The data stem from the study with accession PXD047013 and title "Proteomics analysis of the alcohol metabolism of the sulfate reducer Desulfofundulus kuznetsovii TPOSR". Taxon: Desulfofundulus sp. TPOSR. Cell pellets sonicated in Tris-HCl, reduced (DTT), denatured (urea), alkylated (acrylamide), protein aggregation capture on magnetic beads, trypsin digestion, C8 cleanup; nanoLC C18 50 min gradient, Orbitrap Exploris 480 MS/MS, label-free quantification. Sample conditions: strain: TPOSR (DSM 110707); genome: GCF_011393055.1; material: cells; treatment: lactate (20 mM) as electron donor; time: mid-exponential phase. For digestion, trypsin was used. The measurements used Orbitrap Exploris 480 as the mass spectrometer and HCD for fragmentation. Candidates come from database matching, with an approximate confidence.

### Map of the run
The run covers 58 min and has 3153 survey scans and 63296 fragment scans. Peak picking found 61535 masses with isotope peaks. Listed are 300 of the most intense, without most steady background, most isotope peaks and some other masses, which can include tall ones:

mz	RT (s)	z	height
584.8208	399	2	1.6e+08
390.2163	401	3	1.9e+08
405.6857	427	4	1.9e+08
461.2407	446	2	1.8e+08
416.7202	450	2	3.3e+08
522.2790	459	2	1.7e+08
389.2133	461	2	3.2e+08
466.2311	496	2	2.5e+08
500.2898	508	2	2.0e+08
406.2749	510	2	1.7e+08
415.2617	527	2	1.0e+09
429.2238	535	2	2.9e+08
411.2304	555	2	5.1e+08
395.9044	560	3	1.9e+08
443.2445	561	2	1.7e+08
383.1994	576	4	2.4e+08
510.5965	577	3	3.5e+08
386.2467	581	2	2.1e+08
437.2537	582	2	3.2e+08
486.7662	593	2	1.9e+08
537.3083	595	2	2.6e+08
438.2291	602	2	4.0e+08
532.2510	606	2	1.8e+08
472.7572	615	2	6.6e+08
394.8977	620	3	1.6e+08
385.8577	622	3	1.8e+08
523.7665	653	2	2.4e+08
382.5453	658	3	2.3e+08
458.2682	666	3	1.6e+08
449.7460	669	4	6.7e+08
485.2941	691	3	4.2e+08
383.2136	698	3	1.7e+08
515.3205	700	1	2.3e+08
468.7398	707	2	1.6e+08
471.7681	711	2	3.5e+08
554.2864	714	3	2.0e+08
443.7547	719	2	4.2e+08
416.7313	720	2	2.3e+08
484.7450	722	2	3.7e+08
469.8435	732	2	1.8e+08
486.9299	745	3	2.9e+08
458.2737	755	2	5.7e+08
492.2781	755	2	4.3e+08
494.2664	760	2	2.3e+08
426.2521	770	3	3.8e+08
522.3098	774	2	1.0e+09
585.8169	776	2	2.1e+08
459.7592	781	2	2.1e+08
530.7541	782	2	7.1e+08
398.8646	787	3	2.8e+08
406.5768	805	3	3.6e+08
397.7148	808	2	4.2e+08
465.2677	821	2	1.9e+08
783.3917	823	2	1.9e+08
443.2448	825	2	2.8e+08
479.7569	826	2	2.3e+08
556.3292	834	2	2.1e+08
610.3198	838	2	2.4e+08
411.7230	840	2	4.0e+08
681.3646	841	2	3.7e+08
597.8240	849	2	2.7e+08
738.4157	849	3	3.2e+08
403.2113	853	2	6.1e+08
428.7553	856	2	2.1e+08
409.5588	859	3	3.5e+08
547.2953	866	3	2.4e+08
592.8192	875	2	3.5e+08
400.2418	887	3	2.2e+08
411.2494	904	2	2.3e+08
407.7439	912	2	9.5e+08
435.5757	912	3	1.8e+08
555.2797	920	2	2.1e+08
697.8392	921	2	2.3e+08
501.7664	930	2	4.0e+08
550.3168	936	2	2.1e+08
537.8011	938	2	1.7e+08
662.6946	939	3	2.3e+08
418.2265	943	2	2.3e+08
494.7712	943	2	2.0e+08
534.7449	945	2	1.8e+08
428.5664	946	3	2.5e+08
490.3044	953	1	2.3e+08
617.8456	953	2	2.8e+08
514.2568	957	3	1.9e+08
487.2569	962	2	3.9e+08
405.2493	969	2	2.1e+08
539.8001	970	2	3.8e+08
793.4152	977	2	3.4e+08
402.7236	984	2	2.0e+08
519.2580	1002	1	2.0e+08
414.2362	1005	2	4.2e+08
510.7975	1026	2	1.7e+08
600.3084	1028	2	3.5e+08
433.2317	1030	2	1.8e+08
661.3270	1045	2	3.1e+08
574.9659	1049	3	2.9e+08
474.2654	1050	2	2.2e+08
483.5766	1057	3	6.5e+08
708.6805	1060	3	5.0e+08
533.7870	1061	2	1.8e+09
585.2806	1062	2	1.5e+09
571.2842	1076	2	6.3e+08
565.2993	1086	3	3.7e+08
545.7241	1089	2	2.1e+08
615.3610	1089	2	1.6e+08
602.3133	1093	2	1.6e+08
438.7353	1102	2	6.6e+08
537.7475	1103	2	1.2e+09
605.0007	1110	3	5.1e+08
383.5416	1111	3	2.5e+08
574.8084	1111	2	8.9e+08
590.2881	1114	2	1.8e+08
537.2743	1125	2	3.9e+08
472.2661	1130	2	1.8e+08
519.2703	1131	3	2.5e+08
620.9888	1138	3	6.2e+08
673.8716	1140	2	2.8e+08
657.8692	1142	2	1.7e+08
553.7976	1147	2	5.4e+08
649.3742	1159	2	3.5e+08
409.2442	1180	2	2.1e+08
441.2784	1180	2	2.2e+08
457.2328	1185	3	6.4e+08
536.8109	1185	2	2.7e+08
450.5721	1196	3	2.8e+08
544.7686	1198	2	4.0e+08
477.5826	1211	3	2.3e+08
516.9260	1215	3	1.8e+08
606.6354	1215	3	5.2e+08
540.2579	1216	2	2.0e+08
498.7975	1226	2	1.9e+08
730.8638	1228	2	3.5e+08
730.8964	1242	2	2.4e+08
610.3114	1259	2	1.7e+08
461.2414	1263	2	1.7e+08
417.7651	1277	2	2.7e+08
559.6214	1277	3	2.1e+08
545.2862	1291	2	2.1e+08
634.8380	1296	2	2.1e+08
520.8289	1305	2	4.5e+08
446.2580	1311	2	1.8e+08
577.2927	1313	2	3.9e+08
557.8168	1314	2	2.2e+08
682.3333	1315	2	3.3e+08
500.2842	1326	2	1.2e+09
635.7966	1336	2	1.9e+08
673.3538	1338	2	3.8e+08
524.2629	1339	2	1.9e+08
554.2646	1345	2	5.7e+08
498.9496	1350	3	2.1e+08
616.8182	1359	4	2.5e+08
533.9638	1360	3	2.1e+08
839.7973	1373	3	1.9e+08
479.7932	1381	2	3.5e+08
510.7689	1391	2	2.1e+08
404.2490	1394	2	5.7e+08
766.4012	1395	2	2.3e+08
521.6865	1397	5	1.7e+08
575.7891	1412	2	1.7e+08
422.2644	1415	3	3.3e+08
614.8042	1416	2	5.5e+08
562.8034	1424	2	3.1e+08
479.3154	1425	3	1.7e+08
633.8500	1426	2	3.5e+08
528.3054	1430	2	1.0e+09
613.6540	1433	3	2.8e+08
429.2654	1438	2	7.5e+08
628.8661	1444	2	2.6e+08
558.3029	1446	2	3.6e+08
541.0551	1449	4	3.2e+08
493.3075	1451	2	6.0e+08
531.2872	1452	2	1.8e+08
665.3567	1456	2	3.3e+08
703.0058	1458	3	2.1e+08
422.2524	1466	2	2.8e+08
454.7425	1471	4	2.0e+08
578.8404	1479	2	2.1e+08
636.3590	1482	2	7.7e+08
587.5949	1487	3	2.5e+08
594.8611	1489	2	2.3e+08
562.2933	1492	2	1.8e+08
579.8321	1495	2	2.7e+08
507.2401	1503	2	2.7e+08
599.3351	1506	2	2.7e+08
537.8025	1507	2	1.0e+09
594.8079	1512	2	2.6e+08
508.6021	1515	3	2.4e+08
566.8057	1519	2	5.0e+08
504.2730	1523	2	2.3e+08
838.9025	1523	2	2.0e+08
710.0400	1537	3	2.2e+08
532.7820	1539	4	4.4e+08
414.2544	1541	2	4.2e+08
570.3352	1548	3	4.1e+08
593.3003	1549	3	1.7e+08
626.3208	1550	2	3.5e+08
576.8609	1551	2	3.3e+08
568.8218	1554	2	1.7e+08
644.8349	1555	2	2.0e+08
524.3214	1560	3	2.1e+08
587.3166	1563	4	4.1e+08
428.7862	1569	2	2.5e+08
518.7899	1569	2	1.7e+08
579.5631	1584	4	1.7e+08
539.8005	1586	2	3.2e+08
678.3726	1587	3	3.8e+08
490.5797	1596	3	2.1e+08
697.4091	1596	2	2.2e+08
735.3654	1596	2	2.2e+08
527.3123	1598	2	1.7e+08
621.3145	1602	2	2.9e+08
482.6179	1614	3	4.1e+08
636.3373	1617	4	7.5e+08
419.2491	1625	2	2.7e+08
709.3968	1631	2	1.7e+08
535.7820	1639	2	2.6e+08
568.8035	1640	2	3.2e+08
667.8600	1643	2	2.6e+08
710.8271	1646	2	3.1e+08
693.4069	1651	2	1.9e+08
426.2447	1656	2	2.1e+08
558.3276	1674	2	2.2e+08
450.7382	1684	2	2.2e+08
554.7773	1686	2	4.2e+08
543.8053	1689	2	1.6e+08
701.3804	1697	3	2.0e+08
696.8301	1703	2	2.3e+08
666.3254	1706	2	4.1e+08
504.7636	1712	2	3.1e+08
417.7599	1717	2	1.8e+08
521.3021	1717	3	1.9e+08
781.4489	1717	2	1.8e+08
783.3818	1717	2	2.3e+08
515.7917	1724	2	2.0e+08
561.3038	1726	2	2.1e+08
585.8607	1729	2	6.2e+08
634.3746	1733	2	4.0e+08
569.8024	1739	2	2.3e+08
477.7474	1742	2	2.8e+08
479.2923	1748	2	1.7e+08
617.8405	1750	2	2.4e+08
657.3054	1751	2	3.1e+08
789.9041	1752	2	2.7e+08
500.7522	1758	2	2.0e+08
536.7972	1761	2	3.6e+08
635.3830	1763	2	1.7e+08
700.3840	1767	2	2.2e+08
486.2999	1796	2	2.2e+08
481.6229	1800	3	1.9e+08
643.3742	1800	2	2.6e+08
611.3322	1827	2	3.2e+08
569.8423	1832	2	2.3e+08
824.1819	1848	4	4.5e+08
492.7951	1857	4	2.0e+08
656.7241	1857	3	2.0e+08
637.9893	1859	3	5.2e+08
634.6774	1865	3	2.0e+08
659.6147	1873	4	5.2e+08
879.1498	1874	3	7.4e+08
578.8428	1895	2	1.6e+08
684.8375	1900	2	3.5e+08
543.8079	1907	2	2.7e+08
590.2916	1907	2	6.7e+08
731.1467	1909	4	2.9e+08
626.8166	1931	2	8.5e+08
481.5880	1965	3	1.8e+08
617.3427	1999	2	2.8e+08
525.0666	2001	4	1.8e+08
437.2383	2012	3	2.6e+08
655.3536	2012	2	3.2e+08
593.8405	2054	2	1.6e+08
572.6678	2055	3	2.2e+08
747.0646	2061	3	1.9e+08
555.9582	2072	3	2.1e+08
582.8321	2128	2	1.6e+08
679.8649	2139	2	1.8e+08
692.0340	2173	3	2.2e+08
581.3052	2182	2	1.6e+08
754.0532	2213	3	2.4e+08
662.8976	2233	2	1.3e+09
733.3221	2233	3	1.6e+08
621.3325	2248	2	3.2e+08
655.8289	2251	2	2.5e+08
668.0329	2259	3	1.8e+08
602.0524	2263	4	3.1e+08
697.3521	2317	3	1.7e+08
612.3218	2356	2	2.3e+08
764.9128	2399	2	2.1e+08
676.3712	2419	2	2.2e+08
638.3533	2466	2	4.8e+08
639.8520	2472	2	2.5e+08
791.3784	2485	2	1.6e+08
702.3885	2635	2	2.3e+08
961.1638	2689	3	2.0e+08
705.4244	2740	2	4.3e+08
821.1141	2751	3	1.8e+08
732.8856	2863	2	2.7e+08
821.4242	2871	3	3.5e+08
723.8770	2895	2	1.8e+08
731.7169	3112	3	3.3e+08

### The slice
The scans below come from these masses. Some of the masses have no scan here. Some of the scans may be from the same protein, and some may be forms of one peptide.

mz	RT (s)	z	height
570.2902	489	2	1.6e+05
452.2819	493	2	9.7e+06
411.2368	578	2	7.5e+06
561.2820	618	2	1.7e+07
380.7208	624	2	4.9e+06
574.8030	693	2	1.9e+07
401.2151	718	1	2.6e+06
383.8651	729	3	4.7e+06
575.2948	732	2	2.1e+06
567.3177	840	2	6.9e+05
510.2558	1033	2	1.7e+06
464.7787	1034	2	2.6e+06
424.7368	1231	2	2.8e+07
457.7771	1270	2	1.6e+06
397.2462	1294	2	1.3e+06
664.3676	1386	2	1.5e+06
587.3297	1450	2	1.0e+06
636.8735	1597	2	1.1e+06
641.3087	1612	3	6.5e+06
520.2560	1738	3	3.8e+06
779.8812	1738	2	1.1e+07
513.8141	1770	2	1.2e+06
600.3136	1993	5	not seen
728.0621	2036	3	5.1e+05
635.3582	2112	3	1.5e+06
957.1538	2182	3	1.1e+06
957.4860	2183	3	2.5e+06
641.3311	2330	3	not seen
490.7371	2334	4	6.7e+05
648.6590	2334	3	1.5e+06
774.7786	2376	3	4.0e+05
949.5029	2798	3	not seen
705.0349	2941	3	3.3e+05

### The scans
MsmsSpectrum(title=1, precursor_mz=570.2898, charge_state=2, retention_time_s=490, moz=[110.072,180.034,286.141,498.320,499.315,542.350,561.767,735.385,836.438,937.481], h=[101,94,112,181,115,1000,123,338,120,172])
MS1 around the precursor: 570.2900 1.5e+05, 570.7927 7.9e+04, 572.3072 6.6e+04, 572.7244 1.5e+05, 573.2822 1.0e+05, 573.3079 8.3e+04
Top hit: TTTTPYGRDK
ID confidence: fairly high
Protein: 2-oxoglutarate ferredoxin oxidoreductase subunit beta (SAMN02745219_02231, A0A1M6I7J2, Desulfofundulus thermosubterraneus)
Explained peaks: 286.141 is b3-H2O, 561.767 is prec-NH3(2+), 735.385 is y6, 836.438 is y7, 937.481 is y8

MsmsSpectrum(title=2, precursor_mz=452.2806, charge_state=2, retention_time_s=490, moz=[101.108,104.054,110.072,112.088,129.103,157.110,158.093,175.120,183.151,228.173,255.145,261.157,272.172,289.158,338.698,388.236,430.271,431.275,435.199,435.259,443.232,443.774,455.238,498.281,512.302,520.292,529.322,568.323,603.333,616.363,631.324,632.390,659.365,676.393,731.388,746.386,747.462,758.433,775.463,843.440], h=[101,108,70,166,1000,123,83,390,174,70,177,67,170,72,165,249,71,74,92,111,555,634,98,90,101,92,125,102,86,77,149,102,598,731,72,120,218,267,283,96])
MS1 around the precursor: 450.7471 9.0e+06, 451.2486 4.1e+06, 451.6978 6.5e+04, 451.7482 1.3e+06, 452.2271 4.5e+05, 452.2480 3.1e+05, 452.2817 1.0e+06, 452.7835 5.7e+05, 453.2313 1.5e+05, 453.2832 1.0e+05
Top hit: KVFTRPR
ID confidence: high
Protein: 2-oxoglutarate ferredoxin oxidoreductase subunit beta (SAMN02745219_02231, A0A1M6I7J2, Desulfofundulus thermosubterraneus)
Explained peaks: 101.108 is a1, 112.088 is R-NH3 immonium, 157.110 is y1-H2O, 158.093 is y1-NH3, 175.120 is y1, 228.173 is b2, 255.145 is y2-NH3, 272.172 is y2, 338.698 is y5(2+), 388.236 is y6(2+), 443.774 is prec-NH3(2+), 512.302 is y4-NH3, 529.322 is y4, 632.390 is b5, 659.365 is y5-NH3, 676.393 is y5, 758.433 is y6-NH3, 775.463 is y6

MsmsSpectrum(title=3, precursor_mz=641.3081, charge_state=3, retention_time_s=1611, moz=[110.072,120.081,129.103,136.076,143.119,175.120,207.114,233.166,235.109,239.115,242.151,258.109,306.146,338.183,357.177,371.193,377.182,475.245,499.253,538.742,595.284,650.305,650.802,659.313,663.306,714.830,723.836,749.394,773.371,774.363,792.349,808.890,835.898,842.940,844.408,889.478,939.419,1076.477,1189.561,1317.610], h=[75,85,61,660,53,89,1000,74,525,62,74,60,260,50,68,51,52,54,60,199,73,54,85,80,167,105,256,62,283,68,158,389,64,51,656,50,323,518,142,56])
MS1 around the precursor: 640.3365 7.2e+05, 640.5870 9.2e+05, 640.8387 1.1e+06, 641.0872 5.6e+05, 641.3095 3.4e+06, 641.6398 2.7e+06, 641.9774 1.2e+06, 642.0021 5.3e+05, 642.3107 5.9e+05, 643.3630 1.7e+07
Top hit: AYAAVEQIHFEGMHYR
ID confidence: high
Protein: Phosphoribosylamine--glycine ligase (purD, A0A1M6IV04, Desulfofundulus thermosubterraneus)
Explained peaks: 110.072 is H immonium, 120.081 is F immonium, 136.076 is Y immonium, 175.120 is y1, 207.114 is a2, 235.109 is b2, 242.151 is internal-QI, 258.109 is internal-EQ, 306.146 is b3, 338.183 is y2, 357.177 is internal-VEQ, 371.193 is internal-EQI, 377.182 is b4, 475.245 is y3, 538.742 is y8(2+), 595.284 is y9(2+), 650.305 is b12-NH3(2+), 650.802 is y10-NH3(2+), 659.313 is y10(2+), 663.306 is y5, 714.830 is y11-H2O(2+), 723.836 is y11(2+), 773.371 is y12(2+), 792.349 is y6, 808.890 is y13(2+), 835.898 is y14-NH3(2+), 844.408 is y14(2+), 939.419 is y7, 1076.477 is y8, 1189.561 is y9, 1317.610 is y10

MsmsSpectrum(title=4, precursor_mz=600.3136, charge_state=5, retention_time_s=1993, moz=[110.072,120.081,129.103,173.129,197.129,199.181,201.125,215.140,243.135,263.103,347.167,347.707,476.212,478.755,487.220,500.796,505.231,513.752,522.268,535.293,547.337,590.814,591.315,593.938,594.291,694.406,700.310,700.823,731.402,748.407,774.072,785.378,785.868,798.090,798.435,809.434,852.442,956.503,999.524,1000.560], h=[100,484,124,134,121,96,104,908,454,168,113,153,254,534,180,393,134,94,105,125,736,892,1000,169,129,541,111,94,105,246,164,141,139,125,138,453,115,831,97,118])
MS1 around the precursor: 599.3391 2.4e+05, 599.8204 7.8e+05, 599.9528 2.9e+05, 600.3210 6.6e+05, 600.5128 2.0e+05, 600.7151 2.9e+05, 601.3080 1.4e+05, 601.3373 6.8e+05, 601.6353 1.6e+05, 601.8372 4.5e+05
Top hit: KGYPISGLDRVPPDVMVFHAGTALEDGR
ID confidence: low
Protein: Phosphoribosylamine--glycine ligase (purD, A0A1M6IV04, Desulfofundulus thermosubterraneus), if the peptide is right
Explained peaks: 110.072 is H immonium, 120.081 is F immonium, 347.167 is y3, 476.212 is y4, 505.231 is y10-NH3(2+), 513.752 is y10(2+), 535.293 is b10-H2O(2+), 748.407 is b14(2+)

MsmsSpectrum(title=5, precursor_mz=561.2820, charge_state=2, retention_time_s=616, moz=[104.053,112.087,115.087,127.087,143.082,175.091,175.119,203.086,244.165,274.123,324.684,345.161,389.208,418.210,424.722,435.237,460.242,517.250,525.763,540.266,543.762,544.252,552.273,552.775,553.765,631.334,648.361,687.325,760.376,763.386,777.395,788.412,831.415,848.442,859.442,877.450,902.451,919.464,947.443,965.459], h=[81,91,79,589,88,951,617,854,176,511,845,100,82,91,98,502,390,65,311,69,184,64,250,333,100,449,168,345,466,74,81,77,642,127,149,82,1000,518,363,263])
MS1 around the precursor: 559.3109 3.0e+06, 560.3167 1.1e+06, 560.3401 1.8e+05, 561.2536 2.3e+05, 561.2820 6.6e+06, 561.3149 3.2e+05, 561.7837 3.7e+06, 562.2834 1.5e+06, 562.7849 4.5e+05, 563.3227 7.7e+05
Top hit: AMAAEGRPYR
ID confidence: high
Protein: Phosphoribosylamine--glycine ligase (purD, A0A1M6IV04, Desulfofundulus thermosubterraneus)
Explained peaks: 104.053 is M immonium, 112.087 is R-NH3 immonium, 115.087 is internal-AA-CO, 143.082 is internal-AA, 175.091 is a2, 175.119 is y1, 203.086 is b2, 274.123 is b3, 324.684 is y5(2+), 345.161 is b4, 389.208 is y6(2+), 418.210 is y3-NH3, 424.722 is y7(2+), 435.237 is y3, 460.242 is y8(2+), 517.250 is y9-NH3(2+), 525.763 is y9(2+), 552.273 is prec-H2O(2+), 552.775 is prec-H2O(2+) 13C, 631.334 is y5-NH3, 648.361 is y5, 687.325 is b7, 760.376 is y6-NH3, 831.415 is y7-NH3, 848.442 is y7, 902.451 is y8-NH3, 947.443 is b9

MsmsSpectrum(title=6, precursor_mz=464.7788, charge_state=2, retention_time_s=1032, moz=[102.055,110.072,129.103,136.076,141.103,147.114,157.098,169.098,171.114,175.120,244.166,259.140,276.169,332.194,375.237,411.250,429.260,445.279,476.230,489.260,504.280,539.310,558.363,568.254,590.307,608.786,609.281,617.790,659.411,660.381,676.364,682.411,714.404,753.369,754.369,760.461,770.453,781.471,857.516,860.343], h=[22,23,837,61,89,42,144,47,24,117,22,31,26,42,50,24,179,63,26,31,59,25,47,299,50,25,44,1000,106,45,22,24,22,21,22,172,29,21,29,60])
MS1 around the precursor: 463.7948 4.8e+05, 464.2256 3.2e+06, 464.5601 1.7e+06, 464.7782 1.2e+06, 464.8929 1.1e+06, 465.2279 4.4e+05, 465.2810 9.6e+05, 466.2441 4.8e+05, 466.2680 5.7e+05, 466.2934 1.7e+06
Top hit: APTTLLGQK
ID confidence: high
Protein: 2-oxoglutarate ferredoxin oxidoreductase subunit beta (SAMN02745219_02231, A0A1M6I7J2, Desulfofundulus thermosubterraneus)
Explained peaks: 129.103 is y1-H2O, 141.103 is a2, 147.114 is y1, 169.098 is b2, 332.194 is y3, 429.260 is y8(2+), 445.279 is y4, 558.363 is y5, 659.411 is y6, 760.461 is y7, 857.516 is y8

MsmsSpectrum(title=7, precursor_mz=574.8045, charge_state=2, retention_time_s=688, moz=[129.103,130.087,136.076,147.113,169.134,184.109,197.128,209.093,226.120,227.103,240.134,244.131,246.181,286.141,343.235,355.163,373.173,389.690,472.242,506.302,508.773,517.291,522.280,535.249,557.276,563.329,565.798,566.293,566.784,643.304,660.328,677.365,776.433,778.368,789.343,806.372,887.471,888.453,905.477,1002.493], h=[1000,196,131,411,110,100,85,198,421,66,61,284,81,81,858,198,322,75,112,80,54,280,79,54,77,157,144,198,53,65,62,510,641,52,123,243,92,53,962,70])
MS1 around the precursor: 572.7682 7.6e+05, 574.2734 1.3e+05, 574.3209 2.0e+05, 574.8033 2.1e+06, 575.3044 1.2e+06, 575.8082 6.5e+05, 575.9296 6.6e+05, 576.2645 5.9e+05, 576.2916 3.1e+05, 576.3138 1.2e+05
Top hit: DKEVNGYPVK
ID confidence: high
Protein: 2-oxoglutarate ferredoxin oxidoreductase subunit beta (SAMN02745219_02231, A0A1M6I7J2, Desulfofundulus thermosubterraneus)
Explained peaks: 129.103 is y1-H2O, 130.087 is y1-NH3, 136.076 is Y immonium, 147.113 is y1, 169.134 is internal-PV-CO, 197.128 is internal-PV, 226.120 is b2-H2O, 227.103 is b2-NH3, 244.131 is b2, 246.181 is y2, 343.235 is y3, 355.163 is b3-H2O, 373.173 is b3, 472.242 is b4, 506.302 is y4, 508.773 is y9-NH3(2+), 517.291 is y9(2+), 565.798 is prec-H2O(2+), 566.293 is prec-NH3(2+), 643.304 is b6, 677.365 is y6, 776.433 is y7, 789.343 is b7-NH3, 806.372 is b7, 887.471 is y8-H2O, 888.453 is y8-NH3, 905.477 is y8, 1002.493 is b9

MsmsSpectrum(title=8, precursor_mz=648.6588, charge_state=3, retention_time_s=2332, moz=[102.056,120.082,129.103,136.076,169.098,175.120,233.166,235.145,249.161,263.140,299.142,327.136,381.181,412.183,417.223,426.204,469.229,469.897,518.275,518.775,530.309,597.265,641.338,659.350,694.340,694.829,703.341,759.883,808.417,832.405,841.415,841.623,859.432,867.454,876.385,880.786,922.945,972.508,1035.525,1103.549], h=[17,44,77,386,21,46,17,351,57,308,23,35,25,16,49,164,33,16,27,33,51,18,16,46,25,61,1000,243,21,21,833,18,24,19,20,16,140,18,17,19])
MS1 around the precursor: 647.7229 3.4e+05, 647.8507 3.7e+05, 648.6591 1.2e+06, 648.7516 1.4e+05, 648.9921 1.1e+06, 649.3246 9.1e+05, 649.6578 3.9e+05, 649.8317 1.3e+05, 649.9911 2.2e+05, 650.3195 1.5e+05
Top hit: VYYIPANELAEELGNAR with a sodium ion in place of a proton (+21.982 Da); the site is not settled
ID confidence: fairly high
Protein: 2-oxoglutarate ferredoxin oxidoreductase subunit gamma (SAMN02745219_02232, A0A1M6I7J1, Desulfofundulus thermosubterraneus)
Explained peaks: 102.056 is E immonium, 136.076 is Y immonium, 169.098 is internal-PA, 175.120 is y1, 235.145 is a2, 263.140 is b2, 299.142 is internal-YY-CO, 327.136 is internal-YY, 417.223 is y4, 426.204 is b3, 530.309 is y5, 641.338 is y6-H2O, 659.350 is y6, 694.340 is y13-H2O(2+), 694.829 is y13-NH3(2+), 703.341 is y13(2+), 759.883 is y14(2+), 832.405 is y15-H2O(2+), 841.415 is y15(2+), 859.432 is y8, 922.945 is y16(2+), 972.508 is y9

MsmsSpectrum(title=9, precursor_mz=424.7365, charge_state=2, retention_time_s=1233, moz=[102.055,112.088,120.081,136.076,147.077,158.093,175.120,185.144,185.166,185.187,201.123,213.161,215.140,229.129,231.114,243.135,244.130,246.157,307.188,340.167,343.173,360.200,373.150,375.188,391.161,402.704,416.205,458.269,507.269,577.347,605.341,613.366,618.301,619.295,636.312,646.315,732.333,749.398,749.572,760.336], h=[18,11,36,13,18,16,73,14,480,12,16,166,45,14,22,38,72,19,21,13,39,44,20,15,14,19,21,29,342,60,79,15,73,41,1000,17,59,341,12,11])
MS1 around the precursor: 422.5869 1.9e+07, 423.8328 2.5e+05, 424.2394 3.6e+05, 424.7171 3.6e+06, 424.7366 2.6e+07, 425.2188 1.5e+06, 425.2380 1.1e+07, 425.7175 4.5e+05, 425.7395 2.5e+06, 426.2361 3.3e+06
Top hit: VLEFNAR
ID confidence: high
Protein: Phosphoribosylamine--glycine ligase (purD, A0A1M6IV04, Desulfofundulus thermosubterraneus)
Explained peaks: 102.055 is E immonium, 112.088 is R-NH3 immonium, 120.081 is F immonium, 158.093 is y1-NH3, 175.120 is y1, 185.166 is a2, 213.161 is b2, 215.140 is internal-LE-CO, 229.129 is y2-NH3, 243.135 is internal-LE, 246.157 is y2, 343.173 is y3-NH3, 360.200 is y3, 373.150 is internal-EFN-H2O, 391.161 is internal-EFN, 507.269 is y4, 618.301 is y5-H2O, 636.312 is y5, 749.398 is y6

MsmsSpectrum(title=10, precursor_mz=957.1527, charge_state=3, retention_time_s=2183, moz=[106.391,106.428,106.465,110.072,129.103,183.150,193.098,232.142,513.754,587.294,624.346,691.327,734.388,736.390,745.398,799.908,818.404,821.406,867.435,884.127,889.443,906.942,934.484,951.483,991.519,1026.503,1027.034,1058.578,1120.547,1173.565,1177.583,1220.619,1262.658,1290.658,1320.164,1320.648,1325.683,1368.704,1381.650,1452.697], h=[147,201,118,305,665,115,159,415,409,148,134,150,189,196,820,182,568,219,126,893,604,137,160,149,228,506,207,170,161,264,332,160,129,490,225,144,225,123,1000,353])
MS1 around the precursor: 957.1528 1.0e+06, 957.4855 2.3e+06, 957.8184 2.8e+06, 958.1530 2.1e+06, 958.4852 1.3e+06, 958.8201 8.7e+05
Top hit: GYPISGLDRVPPDVMVFHAGTALEDGR
ID confidence: low
Protein: Phosphoribosylamine--glycine ligase (purD, A0A1M6IV04, Desulfofundulus thermosubterraneus), if the peptide is right
Explained peaks: 110.072 is H immonium, 193.098 is a2, 232.142 is y2, 513.754 is y10(2+), 587.294 is y11(2+), 818.404 is y8, 889.443 is y9, 951.483 is prec-NH3(3+), 1026.503 is y10, 1058.578 is b10, 1173.565 is y11
Likely interfering peptide: RAYEAMVLGEGLKAPSAM[Oxidation]QALEEAYR [z=3] - 821.406 is b7, 934.484 is b8, 1120.547 is b10, 1290.658 is b12, 1381.650 is y12

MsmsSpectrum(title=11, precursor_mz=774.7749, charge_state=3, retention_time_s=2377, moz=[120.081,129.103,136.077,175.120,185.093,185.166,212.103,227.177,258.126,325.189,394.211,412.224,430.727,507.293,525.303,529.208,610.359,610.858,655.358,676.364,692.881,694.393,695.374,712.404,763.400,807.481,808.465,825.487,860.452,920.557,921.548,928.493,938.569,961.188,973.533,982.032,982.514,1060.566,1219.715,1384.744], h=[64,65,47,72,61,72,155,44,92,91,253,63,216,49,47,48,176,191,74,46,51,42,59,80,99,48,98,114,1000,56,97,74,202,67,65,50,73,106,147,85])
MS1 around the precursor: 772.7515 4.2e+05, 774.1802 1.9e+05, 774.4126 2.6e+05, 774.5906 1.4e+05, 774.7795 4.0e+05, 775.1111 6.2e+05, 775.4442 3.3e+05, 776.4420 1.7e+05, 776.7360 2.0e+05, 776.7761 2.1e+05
Top hit: ILAANTQLIPNLSIPSTETGIR
ID confidence: fairly high
Protein: DNA integrity scanning protein DisA (disA, A0A1M6MKQ6, Desulfofundulus thermosubterraneus)
Explained peaks: 175.120 is y1, 185.093 is internal-PS, 212.103 is internal-PN, 227.177 is b2, 325.189 is internal-IPN, 412.224 is internal-PNLS, 430.727 is y8(2+), 525.303 is internal-PNLSI, 676.364 is y6, 692.881 is y13(2+), 694.393 is b7-H2O, 695.374 is b7-NH3, 712.404 is b7, 763.400 is y7, 807.481 is b8-H2O, 808.465 is b8-NH3, 825.487 is b8, 860.452 is y8, 920.557 is b9-H2O, 921.548 is b9-NH3, 938.569 is b9, 973.533 is y9, 1060.566 is y10, 1384.744 is y13

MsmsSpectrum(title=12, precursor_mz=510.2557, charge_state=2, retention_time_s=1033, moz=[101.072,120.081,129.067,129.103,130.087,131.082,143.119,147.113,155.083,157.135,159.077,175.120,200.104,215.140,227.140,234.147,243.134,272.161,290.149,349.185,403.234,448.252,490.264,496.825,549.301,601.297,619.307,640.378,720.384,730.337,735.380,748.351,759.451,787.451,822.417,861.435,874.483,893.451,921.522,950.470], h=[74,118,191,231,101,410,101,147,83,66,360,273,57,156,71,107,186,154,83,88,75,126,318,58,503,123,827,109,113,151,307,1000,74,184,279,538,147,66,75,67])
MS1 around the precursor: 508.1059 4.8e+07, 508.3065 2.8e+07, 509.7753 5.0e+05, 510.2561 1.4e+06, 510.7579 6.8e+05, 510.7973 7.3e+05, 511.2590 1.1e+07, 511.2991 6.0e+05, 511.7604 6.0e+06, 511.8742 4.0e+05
Top hit: SALEESIDR
ID confidence: high
Protein: NAD(P)-dependent iron-only hydrogenase diaphorase component flavoprotein (SAMN02745219_01251, A0A1M6EML6, Desulfofundulus thermosubterraneus)
Explained peaks: 131.082 is a2, 159.077 is b2, 175.120 is y1, 215.140 is internal-LE-CO, 243.134 is internal-LE, 272.161 is b3, 290.149 is y2, 403.234 is y3, 490.264 is y4, 601.297 is y5-H2O, 619.307 is y5, 730.337 is y6-H2O, 748.351 is y6, 861.435 is y7
Likely interfering peptide: VGDRVLFSK [z=2] - 147.113 is y1, 234.147 is y2, 640.378 is b6, 787.451 is b7, 874.483 is b8, 921.522 is y8

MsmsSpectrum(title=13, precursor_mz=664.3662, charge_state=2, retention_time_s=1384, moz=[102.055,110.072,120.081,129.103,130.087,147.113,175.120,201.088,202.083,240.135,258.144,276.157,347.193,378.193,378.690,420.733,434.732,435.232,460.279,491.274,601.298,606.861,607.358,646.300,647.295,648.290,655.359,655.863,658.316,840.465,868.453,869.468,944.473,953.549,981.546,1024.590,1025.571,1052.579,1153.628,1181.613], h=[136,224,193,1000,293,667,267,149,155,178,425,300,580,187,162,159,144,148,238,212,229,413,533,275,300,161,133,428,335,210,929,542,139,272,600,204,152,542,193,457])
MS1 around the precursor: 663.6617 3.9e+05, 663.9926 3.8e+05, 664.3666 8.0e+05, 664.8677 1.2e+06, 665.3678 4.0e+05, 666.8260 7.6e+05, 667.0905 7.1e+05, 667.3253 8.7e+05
Top hit: DRDLTGPLLAEK
ID confidence: high
Protein: UDP-N-acetylglucosamine--N-acetylmuramyl-(pentapeptide) pyrophosphoryl-undecaprenol N-acetylglucosamine transferase (murG, A0A1M6CCK5, Desulfofundulus thermosubterraneus)
Explained peaks: 102.055 is E immonium, 129.103 is y1-H2O, 130.087 is y1-NH3, 147.113 is y1, 201.088 is internal-AE, 258.144 is y2-H2O, 276.157 is y2, 347.193 is y3, 378.193 is b7(2+), 434.732 is b8(2+), 435.232 is b8(2+) 13C, 460.279 is y4, 491.274 is b9(2+), 601.298 is b5, 606.861 is y11(2+), 607.358 is y11(2+) 13C, 655.359 is prec-H2O(2+), 655.863 is prec-NH3(2+), 658.316 is b6, 840.465 is a8, 868.453 is b8, 953.549 is a9, 981.546 is b9, 1024.590 is a10, 1052.579 is b10, 1153.628 is a11, 1181.613 is b11

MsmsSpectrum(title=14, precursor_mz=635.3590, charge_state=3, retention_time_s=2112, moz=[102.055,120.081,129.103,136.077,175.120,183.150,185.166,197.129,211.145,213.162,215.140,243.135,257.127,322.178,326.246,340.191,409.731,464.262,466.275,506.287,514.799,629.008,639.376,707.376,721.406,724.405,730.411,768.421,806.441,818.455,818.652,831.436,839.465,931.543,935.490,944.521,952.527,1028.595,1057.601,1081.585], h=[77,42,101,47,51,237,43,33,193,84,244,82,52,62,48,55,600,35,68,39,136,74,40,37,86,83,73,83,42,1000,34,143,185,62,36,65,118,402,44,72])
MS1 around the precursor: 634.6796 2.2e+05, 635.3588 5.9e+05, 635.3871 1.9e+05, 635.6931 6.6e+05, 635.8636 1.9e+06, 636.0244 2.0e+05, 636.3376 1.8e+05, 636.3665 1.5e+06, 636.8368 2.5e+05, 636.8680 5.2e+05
Top hit: QLKPADAVEIAEEHLLK
ID confidence: fairly high
Protein: NAD(P)-dependent iron-only hydrogenase diaphorase component flavoprotein (SAMN02745219_01251, A0A1M6EML6, Desulfofundulus thermosubterraneus)
Explained peaks: 102.055 is E immonium, 129.103 is y1-H2O, 639.376 is y5, 707.376 is b7-NH3, 724.405 is b7, 768.421 is y6, 806.441 is b8-NH3, 839.465 is y7, 935.490 is b9-NH3, 952.527 is b9, 1081.585 is y9

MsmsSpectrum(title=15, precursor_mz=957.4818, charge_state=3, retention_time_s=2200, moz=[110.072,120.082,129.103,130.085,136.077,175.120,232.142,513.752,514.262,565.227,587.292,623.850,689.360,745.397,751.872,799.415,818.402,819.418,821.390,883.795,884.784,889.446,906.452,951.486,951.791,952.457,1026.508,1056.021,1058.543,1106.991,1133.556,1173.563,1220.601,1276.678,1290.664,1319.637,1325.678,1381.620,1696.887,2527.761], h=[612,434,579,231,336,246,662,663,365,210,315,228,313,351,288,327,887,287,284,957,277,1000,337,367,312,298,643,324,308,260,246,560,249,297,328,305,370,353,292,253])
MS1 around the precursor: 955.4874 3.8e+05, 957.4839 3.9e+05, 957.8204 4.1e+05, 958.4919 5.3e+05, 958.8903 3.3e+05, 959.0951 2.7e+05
Top hit: GYPISGLDRVPPDVMVFHAGTALEDGR isolated at M+1
ID confidence: fairly high
Protein: Phosphoribosylamine--glycine ligase (purD, A0A1M6IV04, Desulfofundulus thermosubterraneus)
Explained peaks: 110.072 is H immonium, 120.082 is F immonium, 136.077 is Y immonium, 175.120 is y1, 232.142 is y2, 513.752 is y10(2+), 587.292 is y11(2+), 751.872 is y14(2+), 799.415 is b15(2+), 818.402 is y8, 883.795 is y25(3+), 889.446 is y9, 906.452 is y17(2+), 951.486 is prec-NH3(3+), 1026.508 is y10, 1058.543 is b10, 1173.563 is y11, 1276.678 is y24(2+), 1319.637 is b25(2+), 1696.887 is b16

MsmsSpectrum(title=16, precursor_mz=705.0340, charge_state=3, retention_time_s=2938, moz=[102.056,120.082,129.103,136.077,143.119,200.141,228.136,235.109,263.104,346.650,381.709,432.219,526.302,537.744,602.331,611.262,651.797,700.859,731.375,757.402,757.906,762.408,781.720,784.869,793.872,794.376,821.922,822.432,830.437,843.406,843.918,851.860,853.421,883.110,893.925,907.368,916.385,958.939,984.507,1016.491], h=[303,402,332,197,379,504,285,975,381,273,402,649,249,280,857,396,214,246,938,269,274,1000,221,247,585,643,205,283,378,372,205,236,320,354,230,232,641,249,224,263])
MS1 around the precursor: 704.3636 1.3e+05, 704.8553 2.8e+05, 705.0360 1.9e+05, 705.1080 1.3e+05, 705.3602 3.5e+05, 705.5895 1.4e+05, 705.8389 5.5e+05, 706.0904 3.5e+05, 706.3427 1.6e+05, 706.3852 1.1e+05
Top hit: NILNASIEELDAVEGIGEAR
ID confidence: fairly high
Protein: DNA integrity scanning protein DisA (disA, A0A1M6MKQ6, Desulfofundulus thermosubterraneus)
Explained peaks: 102.056 is E immonium, 200.141 is a2, 228.136 is b2, 432.219 is y4, 526.302 is b5, 602.331 is y6, 731.375 is y7, 830.437 is y8, 984.507 is b9

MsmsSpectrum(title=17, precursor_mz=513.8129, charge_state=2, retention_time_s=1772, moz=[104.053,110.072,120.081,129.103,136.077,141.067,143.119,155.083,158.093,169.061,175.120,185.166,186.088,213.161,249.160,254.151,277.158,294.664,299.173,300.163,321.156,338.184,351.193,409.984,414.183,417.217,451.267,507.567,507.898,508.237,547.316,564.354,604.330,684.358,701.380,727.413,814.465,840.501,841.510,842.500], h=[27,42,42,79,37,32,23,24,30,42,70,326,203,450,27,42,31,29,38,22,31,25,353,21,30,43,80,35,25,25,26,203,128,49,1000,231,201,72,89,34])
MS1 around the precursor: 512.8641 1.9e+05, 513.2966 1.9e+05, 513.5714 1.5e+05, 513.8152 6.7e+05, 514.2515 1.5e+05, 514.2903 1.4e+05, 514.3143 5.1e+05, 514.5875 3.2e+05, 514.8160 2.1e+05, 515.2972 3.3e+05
Top hit: VIIPGMQIR
ID confidence: medium
Protein: DNA-binding transcriptional regulator, LysR family (SAMN02745219_01245, A0A1M6EMM2, Desulfofundulus thermosubterraneus), if the peptide is right
Explained peaks: 104.053 is M immonium, 155.083 is internal-PG, 158.093 is y1-NH3, 175.120 is y1, 185.166 is a2, 213.161 is b2, 351.193 is y6(2+), 414.183 is internal-PGMQ, 604.330 is y5, 684.358 is y6-NH3, 701.380 is y6, 814.465 is y7

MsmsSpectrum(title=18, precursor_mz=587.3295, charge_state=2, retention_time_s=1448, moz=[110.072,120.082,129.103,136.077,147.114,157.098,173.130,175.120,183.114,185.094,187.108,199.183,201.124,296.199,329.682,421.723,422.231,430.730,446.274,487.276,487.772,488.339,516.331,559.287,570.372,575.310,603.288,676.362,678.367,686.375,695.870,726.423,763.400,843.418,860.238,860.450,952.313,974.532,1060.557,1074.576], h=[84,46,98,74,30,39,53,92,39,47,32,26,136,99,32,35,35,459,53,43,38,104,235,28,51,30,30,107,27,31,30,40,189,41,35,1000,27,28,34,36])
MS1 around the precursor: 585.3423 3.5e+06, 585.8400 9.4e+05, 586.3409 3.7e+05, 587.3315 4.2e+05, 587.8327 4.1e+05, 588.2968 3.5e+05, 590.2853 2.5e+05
Against scan 11, the neutral mass is about 1148.66 Da lighter. Recurring here: scan 11's y1, y6, y7, y8, y8(2+) and y10.
Top hit: LSIPSTETGIR
ID confidence: high
Protein: DNA integrity scanning protein DisA (disA, A0A1M6MKQ6, Desulfofundulus thermosubterraneus)
Explained peaks: 157.098 is internal-PS-CO, 173.130 is a2, 175.120 is y1, 183.114 is b2-H2O, 185.094 is internal-PS, 201.124 is b2, 296.199 is b3-H2O, 329.682 is y6-H2O(2+), 421.723 is y8-H2O(2+), 430.730 is y8(2+), 446.274 is y4, 487.276 is y9(2+), 575.310 is y5, 676.362 is y6, 763.400 is y7, 843.418 is y8-NH3, 860.450 is y8, 1060.557 is y10

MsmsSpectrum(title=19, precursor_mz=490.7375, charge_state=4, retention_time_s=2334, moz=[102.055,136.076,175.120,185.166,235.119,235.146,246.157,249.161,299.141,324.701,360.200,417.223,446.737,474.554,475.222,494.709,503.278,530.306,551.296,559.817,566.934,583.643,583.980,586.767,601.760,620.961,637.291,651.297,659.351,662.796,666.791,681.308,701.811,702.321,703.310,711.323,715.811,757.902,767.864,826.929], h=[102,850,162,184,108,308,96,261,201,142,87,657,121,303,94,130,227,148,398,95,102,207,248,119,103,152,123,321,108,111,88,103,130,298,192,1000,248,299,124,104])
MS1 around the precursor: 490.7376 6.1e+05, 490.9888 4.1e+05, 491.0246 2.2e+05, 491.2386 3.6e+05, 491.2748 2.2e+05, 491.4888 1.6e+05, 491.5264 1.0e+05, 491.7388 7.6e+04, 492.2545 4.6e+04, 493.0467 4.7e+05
Against scan 8, this peptide measures about 15.97 Da heavier. Recurring here: that scan's y1, y4, y5 and y6. Moved by the same mass, divided by the ion's charge: scan 8's y13(2+) to 711.323, y14(2+) to 767.864.
Top hit: VYYIPANELAEELGNAR with a potassium ion in place of a proton (+37.956 Da); the site is not settled
ID confidence: fairly high
Protein: 2-oxoglutarate ferredoxin oxidoreductase subunit gamma (SAMN02745219_02232, A0A1M6I7J1, Desulfofundulus thermosubterraneus)
Explained peaks: 102.055 is E immonium, 136.076 is Y immonium, 175.120 is y1, 235.146 is a2, 246.157 is y2, 360.200 is y3, 417.223 is y4, 530.306 is y5, 659.351 is y6, 662.796 is y12(2+), 702.321 is y13-H2O(2+), 711.323 is y13(2+), 767.864 is y14(2+)

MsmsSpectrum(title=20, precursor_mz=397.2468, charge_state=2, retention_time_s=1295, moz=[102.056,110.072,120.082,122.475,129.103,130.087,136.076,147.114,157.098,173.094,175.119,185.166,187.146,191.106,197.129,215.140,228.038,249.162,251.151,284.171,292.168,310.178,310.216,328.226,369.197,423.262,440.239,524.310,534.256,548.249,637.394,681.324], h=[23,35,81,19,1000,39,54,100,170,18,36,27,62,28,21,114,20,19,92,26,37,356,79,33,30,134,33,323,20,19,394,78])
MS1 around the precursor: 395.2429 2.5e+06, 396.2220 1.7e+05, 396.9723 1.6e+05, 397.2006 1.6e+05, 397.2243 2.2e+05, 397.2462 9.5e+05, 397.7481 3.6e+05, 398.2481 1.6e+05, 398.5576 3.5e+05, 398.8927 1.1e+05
Top hit: GVITIYK
ID confidence: high
Protein: DNA integrity scanning protein DisA (disA, A0A1M6MKQ6, Desulfofundulus thermosubterraneus)
Explained peaks: 129.103 is a2, 130.087 is y1-NH3, 136.076 is Y immonium, 147.114 is y1, 157.098 is b2, 187.146 is internal-IT-CO, 197.129 is internal-IT-H2O, 215.140 is internal-IT, 292.168 is y2-H2O, 310.178 is y2, 310.216 is internal-ITI-H2O, 328.226 is internal-ITI, 423.262 is y3, 524.310 is y4, 637.394 is y5

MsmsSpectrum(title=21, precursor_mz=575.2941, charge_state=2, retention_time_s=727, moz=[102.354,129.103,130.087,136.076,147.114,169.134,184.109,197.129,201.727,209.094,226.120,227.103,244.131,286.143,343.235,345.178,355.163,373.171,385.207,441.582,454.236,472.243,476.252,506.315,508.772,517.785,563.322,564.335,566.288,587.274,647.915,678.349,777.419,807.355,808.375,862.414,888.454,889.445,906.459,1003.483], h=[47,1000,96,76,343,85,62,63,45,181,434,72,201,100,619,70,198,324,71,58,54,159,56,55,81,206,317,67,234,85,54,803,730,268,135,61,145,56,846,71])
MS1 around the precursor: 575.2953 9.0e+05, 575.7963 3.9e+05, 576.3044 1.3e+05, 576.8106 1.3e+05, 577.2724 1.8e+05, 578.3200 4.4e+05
Relative to scan 7, this peptide measures about 0.98 Da heavier. Shared peaks include scan 7's b2, b3, b4, y1 and y3. Shifted by that mass: scan 7's b7 to 807.355, b9 to 1003.483, y6 to 678.349, y7 to 777.419, y8 to 906.459.
Top hit: DKEVN[Deamidated]GYPVK
ID confidence: high
Protein: 2-oxoglutarate ferredoxin oxidoreductase subunit beta (SAMN02745219_02231, A0A1M6I7J2, Desulfofundulus thermosubterraneus)
Explained peaks: 129.103 is y1-H2O, 130.087 is y1-NH3, 136.076 is Y immonium, 147.114 is y1, 169.134 is internal-PV-CO, 197.129 is internal-PV, 226.120 is b2-H2O, 227.103 is b2-NH3, 244.131 is b2, 343.235 is y3, 345.178 is a3, 355.163 is b3-H2O, 373.171 is b3, 454.236 is b4-H2O, 472.243 is b4, 508.772 is y9-H2O(2+), 517.785 is y9(2+), 563.322 is y5, 566.288 is prec-H2O(2+), 587.274 is b5, 678.349 is y6, 777.419 is y7, 807.355 is b7, 888.454 is y8-H2O, 889.445 is y8-NH3, 906.459 is y8, 1003.483 is b9

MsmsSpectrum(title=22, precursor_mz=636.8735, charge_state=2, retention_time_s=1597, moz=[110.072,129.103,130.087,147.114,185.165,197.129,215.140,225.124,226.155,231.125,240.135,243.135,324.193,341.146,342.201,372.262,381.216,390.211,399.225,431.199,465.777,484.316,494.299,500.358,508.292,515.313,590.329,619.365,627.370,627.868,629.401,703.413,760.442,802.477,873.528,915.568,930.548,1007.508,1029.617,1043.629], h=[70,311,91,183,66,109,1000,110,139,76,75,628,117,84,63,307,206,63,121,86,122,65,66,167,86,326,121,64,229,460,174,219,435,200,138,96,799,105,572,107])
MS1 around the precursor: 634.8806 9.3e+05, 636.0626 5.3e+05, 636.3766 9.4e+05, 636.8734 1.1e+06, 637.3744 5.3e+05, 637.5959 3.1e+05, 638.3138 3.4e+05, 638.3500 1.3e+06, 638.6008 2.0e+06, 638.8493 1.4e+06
Top hit: QTGALVISISQR
ID confidence: high
Protein: DNA integrity scanning protein DisA (disA, A0A1M6MKQ6, Desulfofundulus thermosubterraneus)
Explained peaks: 341.146 is b4-NH3, 390.211 is y3, 590.329 is y5, 627.868 is prec-H2O(2+), 703.413 is y6, 802.477 is y7, 915.568 is y8, 1043.629 is y10

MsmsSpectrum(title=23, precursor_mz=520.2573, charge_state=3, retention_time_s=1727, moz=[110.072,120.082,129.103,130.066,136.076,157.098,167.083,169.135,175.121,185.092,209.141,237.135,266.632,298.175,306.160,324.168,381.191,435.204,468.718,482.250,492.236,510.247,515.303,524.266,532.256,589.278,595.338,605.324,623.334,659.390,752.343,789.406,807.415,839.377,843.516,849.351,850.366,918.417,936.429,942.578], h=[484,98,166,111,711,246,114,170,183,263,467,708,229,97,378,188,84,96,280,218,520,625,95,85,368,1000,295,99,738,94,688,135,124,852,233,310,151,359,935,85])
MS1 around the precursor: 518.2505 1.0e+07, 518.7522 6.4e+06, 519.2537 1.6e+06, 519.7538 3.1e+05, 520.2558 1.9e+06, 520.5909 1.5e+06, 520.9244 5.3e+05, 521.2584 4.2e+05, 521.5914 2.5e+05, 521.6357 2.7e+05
Top hit: HVSWIPSYGPEMR
ID confidence: high
Protein: 2-oxoglutarate ferredoxin oxidoreductase subunit gamma (SAMN02745219_02232, A0A1M6I7J1, Desulfofundulus thermosubterraneus)
Explained peaks: 110.072 is H immonium, 136.076 is Y immonium, 157.098 is internal-PS-CO, 167.083 is internal-PS-H2O, 175.121 is y1, 185.092 is internal-PS, 209.141 is a2, 237.135 is b2, 266.632 is y4(2+), 298.175 is internal-IPS, 306.160 is y2, 324.168 is b3, 435.204 is y3, 468.718 is y8(2+), 482.250 is a4, 492.236 is b4-H2O, 510.247 is b4, 532.256 is y4, 589.278 is y5, 595.338 is a5, 605.324 is b5-H2O, 623.334 is b5, 752.343 is y6, 789.406 is b7-H2O, 807.415 is b7, 839.377 is y7, 918.417 is y8-H2O, 936.429 is y8

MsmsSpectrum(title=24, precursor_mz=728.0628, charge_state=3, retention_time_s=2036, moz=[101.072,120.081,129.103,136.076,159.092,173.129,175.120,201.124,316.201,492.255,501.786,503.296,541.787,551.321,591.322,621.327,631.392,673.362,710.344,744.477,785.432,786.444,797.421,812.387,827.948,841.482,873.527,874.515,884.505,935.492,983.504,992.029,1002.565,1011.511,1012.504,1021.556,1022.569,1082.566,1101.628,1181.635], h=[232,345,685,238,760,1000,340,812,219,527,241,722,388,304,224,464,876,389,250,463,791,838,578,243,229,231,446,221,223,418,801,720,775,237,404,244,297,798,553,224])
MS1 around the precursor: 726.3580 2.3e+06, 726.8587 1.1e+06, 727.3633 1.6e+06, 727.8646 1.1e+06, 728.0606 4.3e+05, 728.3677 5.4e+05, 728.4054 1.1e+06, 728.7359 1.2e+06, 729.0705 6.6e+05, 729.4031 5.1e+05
Top hit: TVLSQADFVSLHVPLNNATR
ID confidence: fairly high
Protein: 2-oxoglutarate reductase (SAMN02745219_00779, A0A1M6CW12, Desulfofundulus thermosubterraneus)
Explained peaks: 101.072 is Q immonium, 120.081 is F immonium, 173.129 is a2, 175.120 is y1, 201.124 is b2, 785.432 is y7, 884.505 is y8, 1021.556 is y9

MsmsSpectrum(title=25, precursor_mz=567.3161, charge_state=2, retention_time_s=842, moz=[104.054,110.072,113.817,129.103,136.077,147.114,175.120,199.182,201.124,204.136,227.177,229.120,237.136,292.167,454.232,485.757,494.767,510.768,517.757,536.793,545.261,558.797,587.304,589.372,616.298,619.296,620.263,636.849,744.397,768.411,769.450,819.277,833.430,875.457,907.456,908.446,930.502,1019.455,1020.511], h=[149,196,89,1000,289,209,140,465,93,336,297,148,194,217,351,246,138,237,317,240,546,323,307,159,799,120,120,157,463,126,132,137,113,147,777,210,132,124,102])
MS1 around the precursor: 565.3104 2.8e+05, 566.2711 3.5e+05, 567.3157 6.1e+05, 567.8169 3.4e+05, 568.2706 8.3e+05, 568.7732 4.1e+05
Top hit: LLYKAPEDGK
ID confidence: high
Protein: NAD(P)-dependent iron-only hydrogenase diaphorase component flavoprotein (SAMN02745219_01251, A0A1M6EML6, Desulfofundulus thermosubterraneus)
Explained peaks: 129.103 is y1-H2O, 136.077 is Y immonium, 147.114 is y1, 199.182 is a2, 204.136 is y2, 227.177 is b2, 292.167 is internal-YK, 454.232 is y8(2+), 485.757 is b9-NH3(2+), 545.261 is y5, 589.372 is b5, 616.298 is y6, 744.397 is y7, 907.456 is y8, 930.502 is b8

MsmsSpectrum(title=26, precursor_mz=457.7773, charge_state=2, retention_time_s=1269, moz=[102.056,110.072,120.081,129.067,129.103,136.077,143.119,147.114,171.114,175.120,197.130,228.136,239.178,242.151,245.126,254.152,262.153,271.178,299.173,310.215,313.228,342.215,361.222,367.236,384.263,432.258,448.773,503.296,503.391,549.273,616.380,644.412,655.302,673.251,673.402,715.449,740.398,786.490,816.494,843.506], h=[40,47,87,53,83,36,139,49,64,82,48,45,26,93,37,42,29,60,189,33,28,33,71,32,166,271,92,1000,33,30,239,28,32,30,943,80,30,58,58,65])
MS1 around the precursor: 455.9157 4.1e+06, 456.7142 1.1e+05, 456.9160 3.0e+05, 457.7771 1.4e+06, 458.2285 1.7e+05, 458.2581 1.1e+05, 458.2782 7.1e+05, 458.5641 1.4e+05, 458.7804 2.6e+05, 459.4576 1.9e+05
Top hit: AGLGIAAVSR
ID confidence: high
Protein: DNA-binding transcriptional regulator, LysR family (SAMN02745219_01245, A0A1M6EMM2, Desulfofundulus thermosubterraneus)
Explained peaks: 129.067 is b2, 143.119 is internal-GL-CO, 171.114 is internal-GL, 175.120 is y1, 228.136 is internal-GLG, 242.151 is b3, 245.126 is y2-NH3, 262.153 is y2, 271.178 is a4, 299.173 is b4, 361.222 is y3, 432.258 is y4, 448.773 is prec-H2O(2+), 503.296 is y5, 616.380 is y6, 673.402 is y7, 786.490 is y8, 843.506 is y9

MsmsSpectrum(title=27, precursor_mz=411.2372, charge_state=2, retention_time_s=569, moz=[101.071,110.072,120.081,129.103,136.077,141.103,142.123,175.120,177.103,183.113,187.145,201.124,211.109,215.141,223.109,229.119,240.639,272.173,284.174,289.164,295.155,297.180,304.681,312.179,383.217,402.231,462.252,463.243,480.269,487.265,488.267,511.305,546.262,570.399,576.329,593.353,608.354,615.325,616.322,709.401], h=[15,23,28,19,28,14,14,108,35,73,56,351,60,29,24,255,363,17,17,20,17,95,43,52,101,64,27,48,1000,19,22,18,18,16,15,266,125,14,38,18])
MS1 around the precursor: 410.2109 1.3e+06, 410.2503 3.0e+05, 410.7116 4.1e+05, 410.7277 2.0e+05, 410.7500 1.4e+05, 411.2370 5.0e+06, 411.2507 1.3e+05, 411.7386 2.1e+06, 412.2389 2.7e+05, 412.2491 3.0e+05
Top hit: EVLPAHR
ID confidence: high
Protein: 2-oxoglutarate ferredoxin oxidoreductase subunit gamma (SAMN02745219_02232, A0A1M6I7J1, Desulfofundulus thermosubterraneus)
Explained peaks: 110.072 is H immonium, 175.120 is y1, 201.124 is a2, 211.109 is b2-H2O, 229.119 is b2, 240.639 is y4(2+), 295.155 is y2-NH3, 297.180 is y5(2+), 312.179 is y2, 383.217 is y3, 402.231 is prec-H2O(2+), 463.243 is y4-NH3, 480.269 is y4, 576.329 is y5-NH3, 593.353 is y5

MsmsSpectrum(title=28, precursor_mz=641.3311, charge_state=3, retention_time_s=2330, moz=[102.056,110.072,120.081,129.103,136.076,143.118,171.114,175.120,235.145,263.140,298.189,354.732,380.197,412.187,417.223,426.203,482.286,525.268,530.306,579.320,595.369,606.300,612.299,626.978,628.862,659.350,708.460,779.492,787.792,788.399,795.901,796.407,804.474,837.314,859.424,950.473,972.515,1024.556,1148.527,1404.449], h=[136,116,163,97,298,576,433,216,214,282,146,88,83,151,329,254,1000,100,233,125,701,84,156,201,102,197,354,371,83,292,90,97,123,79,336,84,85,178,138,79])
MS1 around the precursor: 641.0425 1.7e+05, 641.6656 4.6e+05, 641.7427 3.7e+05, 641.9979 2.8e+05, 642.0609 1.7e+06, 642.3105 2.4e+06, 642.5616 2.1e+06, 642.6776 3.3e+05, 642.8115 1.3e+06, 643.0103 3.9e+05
Relative to scan 8, the neutral mass is about 21.98 Da lighter. Recurring here: that scan's b2, b3, y1, y4, y5, y6, y8 and y9.
Top hit: VYYIPANELAEELGNAR
ID confidence: high
Protein: 2-oxoglutarate ferredoxin oxidoreductase subunit gamma (SAMN02745219_02232, A0A1M6I7J1, Desulfofundulus thermosubterraneus)
Explained peaks: 102.056 is E immonium, 136.076 is Y immonium, 175.120 is y1, 235.145 is a2, 263.140 is b2, 412.187 is internal-PANE, 417.223 is y4, 426.203 is b3, 525.268 is internal-PANEL, 530.306 is y5, 659.350 is y6, 788.399 is y7, 859.424 is y8, 950.473 is b8, 972.515 is y9

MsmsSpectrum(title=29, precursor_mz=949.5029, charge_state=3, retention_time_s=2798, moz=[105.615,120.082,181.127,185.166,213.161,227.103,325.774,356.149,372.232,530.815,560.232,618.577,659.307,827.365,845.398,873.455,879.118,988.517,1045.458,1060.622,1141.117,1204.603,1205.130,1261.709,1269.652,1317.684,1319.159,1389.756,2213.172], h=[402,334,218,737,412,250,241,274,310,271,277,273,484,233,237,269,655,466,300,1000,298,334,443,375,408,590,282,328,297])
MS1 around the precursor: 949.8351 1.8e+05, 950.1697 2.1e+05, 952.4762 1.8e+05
Top hit: VLPEEGFVWAETVQSNPAESLFLKR
ID confidence: fairly high
Protein: Sulfur carrier protein FdhD (fdhD, A0A1M6E731, Desulfofundulus thermosubterraneus)
Explained peaks: 120.082 is F immonium, 185.166 is a2, 213.161 is b2, 227.103 is internal-PE, 356.149 is internal-PEE, 530.815 is y9(2+), 659.307 is internal-PEEGFV, 988.517 is y17(2+), 1060.622 is y9, 1204.603 is y21(2+), 1261.709 is y11, 1317.684 is y23(2+), 1389.756 is y12

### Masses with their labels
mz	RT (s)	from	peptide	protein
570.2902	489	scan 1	TTTTPYGRDK	2-oxoglutarate ferredoxin oxidoreductase subunit beta (A0A1M6I7J2)
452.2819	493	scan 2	KVFTRPR	2-oxoglutarate ferredoxin oxidoreductase subunit beta (A0A1M6I7J2)
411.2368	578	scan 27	EVLPAHR	2-oxoglutarate ferredoxin oxidoreductase subunit gamma (A0A1M6I7J1)
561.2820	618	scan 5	AMAAEGRPYR	purD
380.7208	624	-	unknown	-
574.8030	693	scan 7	DKEVNGYPVK	2-oxoglutarate ferredoxin oxidoreductase subunit beta (A0A1M6I7J2)
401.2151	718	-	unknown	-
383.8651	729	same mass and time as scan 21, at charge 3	DKEVN[Deamidated]GYPVK	2-oxoglutarate ferredoxin oxidoreductase subunit beta (A0A1M6I7J2)
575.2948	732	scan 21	DKEVN[Deamidated]GYPVK	2-oxoglutarate ferredoxin oxidoreductase subunit beta (A0A1M6I7J2)
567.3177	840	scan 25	LLYKAPEDGK	NAD(P)-dependent iron-only hydrogenase diaphorase component flavoprotein (A0A1M6EML6)
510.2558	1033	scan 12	SALEESIDR	NAD(P)-dependent iron-only hydrogenase diaphorase component flavoprotein (A0A1M6EML6)
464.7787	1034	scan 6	APTTLLGQK	2-oxoglutarate ferredoxin oxidoreductase subunit beta (A0A1M6I7J2)
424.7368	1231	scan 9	VLEFNAR	purD
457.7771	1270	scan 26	AGLGIAAVSR	DNA-binding transcriptional regulator, LysR family (A0A1M6EMM2)
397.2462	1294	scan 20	GVITIYK	disA
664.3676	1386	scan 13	DRDLTGPLLAEK	murG
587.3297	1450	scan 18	LSIPSTETGIR	disA
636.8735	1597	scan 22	QTGALVISISQR	disA
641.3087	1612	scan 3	AYAAVEQIHFEGMHYR	purD
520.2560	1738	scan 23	HVSWIPSYGPEMR	2-oxoglutarate ferredoxin oxidoreductase subunit gamma (A0A1M6I7J1)
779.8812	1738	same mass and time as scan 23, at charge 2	HVSWIPSYGPEMR	2-oxoglutarate ferredoxin oxidoreductase subunit gamma (A0A1M6I7J1)
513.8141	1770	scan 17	VIIPGMQIR (uncertain)	DNA-binding transcriptional regulator, LysR family (A0A1M6EMM2), if the peptide is right
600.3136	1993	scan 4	KGYPISGLDRVPPDVMVFHAGTALEDGR (uncertain)	purD, if the peptide is right
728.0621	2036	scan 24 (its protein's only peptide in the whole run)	TVLSQADFVSLHVPLNNATR	2-oxoglutarate reductase (A0A1M6CW12) (rests on one peptide)
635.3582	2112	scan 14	QLKPADAVEIAEEHLLK	NAD(P)-dependent iron-only hydrogenase diaphorase component flavoprotein (A0A1M6EML6)
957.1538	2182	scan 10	GYPISGLDRVPPDVMVFHAGTALEDGR (uncertain)	purD, if the peptide is right
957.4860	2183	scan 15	GYPISGLDRVPPDVMVFHAGTALEDGR isolated at M+1	purD
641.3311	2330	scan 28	VYYIPANELAEELGNAR	2-oxoglutarate ferredoxin oxidoreductase subunit gamma (A0A1M6I7J1)
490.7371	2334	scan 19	VYYIPANELAEELGNAR + a potassium ion in place of a proton (+37.956 Da) (site open)	2-oxoglutarate ferredoxin oxidoreductase subunit gamma (A0A1M6I7J1)
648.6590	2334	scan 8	VYYIPANELAEELGNAR + a sodium ion in place of a proton (+21.982 Da) (site open)	2-oxoglutarate ferredoxin oxidoreductase subunit gamma (A0A1M6I7J1)
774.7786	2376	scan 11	ILAANTQLIPNLSIPSTETGIR	disA
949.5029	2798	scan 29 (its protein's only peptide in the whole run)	VLPEEGFVWAETVQSNPAESLFLKR	fdhD (rests on one peptide)
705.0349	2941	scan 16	NILNASIEELDAVEGIGEAR	disA

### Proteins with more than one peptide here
- Scans 1, 2, 6, 7 and 21: 4 peptides of 2-oxoglutarate ferredoxin oxidoreductase subunit beta (SAMN02745219_02231, A0A1M6I7J2, Desulfofundulus thermosubterraneus). These scans cover residues 3-9 and 133-159 of its 248 residues.
- Scans 3, 5, 9 and 15: 4 peptides of Phosphoribosylamine--glycine ligase (purD, A0A1M6IV04, Desulfofundulus thermosubterraneus). These scans cover residues 256-265, 281-287, 345-371 and 396-411 of its 425 residues. Scans 4 and 10 may belong here too.
- Scans 8, 19, 23, 27 and 28: 3 peptides of 2-oxoglutarate ferredoxin oxidoreductase subunit gamma (SAMN02745219_02232, A0A1M6I7J1, Desulfofundulus thermosubterraneus). These scans cover residues 32-44, 109-125 and 153-159 of its 186 residues.
- Scans 11, 16, 18, 20 and 22: 5 peptides of DNA integrity scanning protein DisA (disA, A0A1M6MKQ6, Desulfofundulus thermosubterraneus). These scans cover residues 80-101, 111-122, 124-130 and 312-331 of its 351 residues.
- Scans 12, 14 and 25: 3 peptides of NAD(P)-dependent iron-only hydrogenase diaphorase component flavoprotein (SAMN02745219_01251, A0A1M6EML6, Desulfofundulus thermosubterraneus). These scans cover residues 26-34, 69-85 and 92-101 of its 597 residues.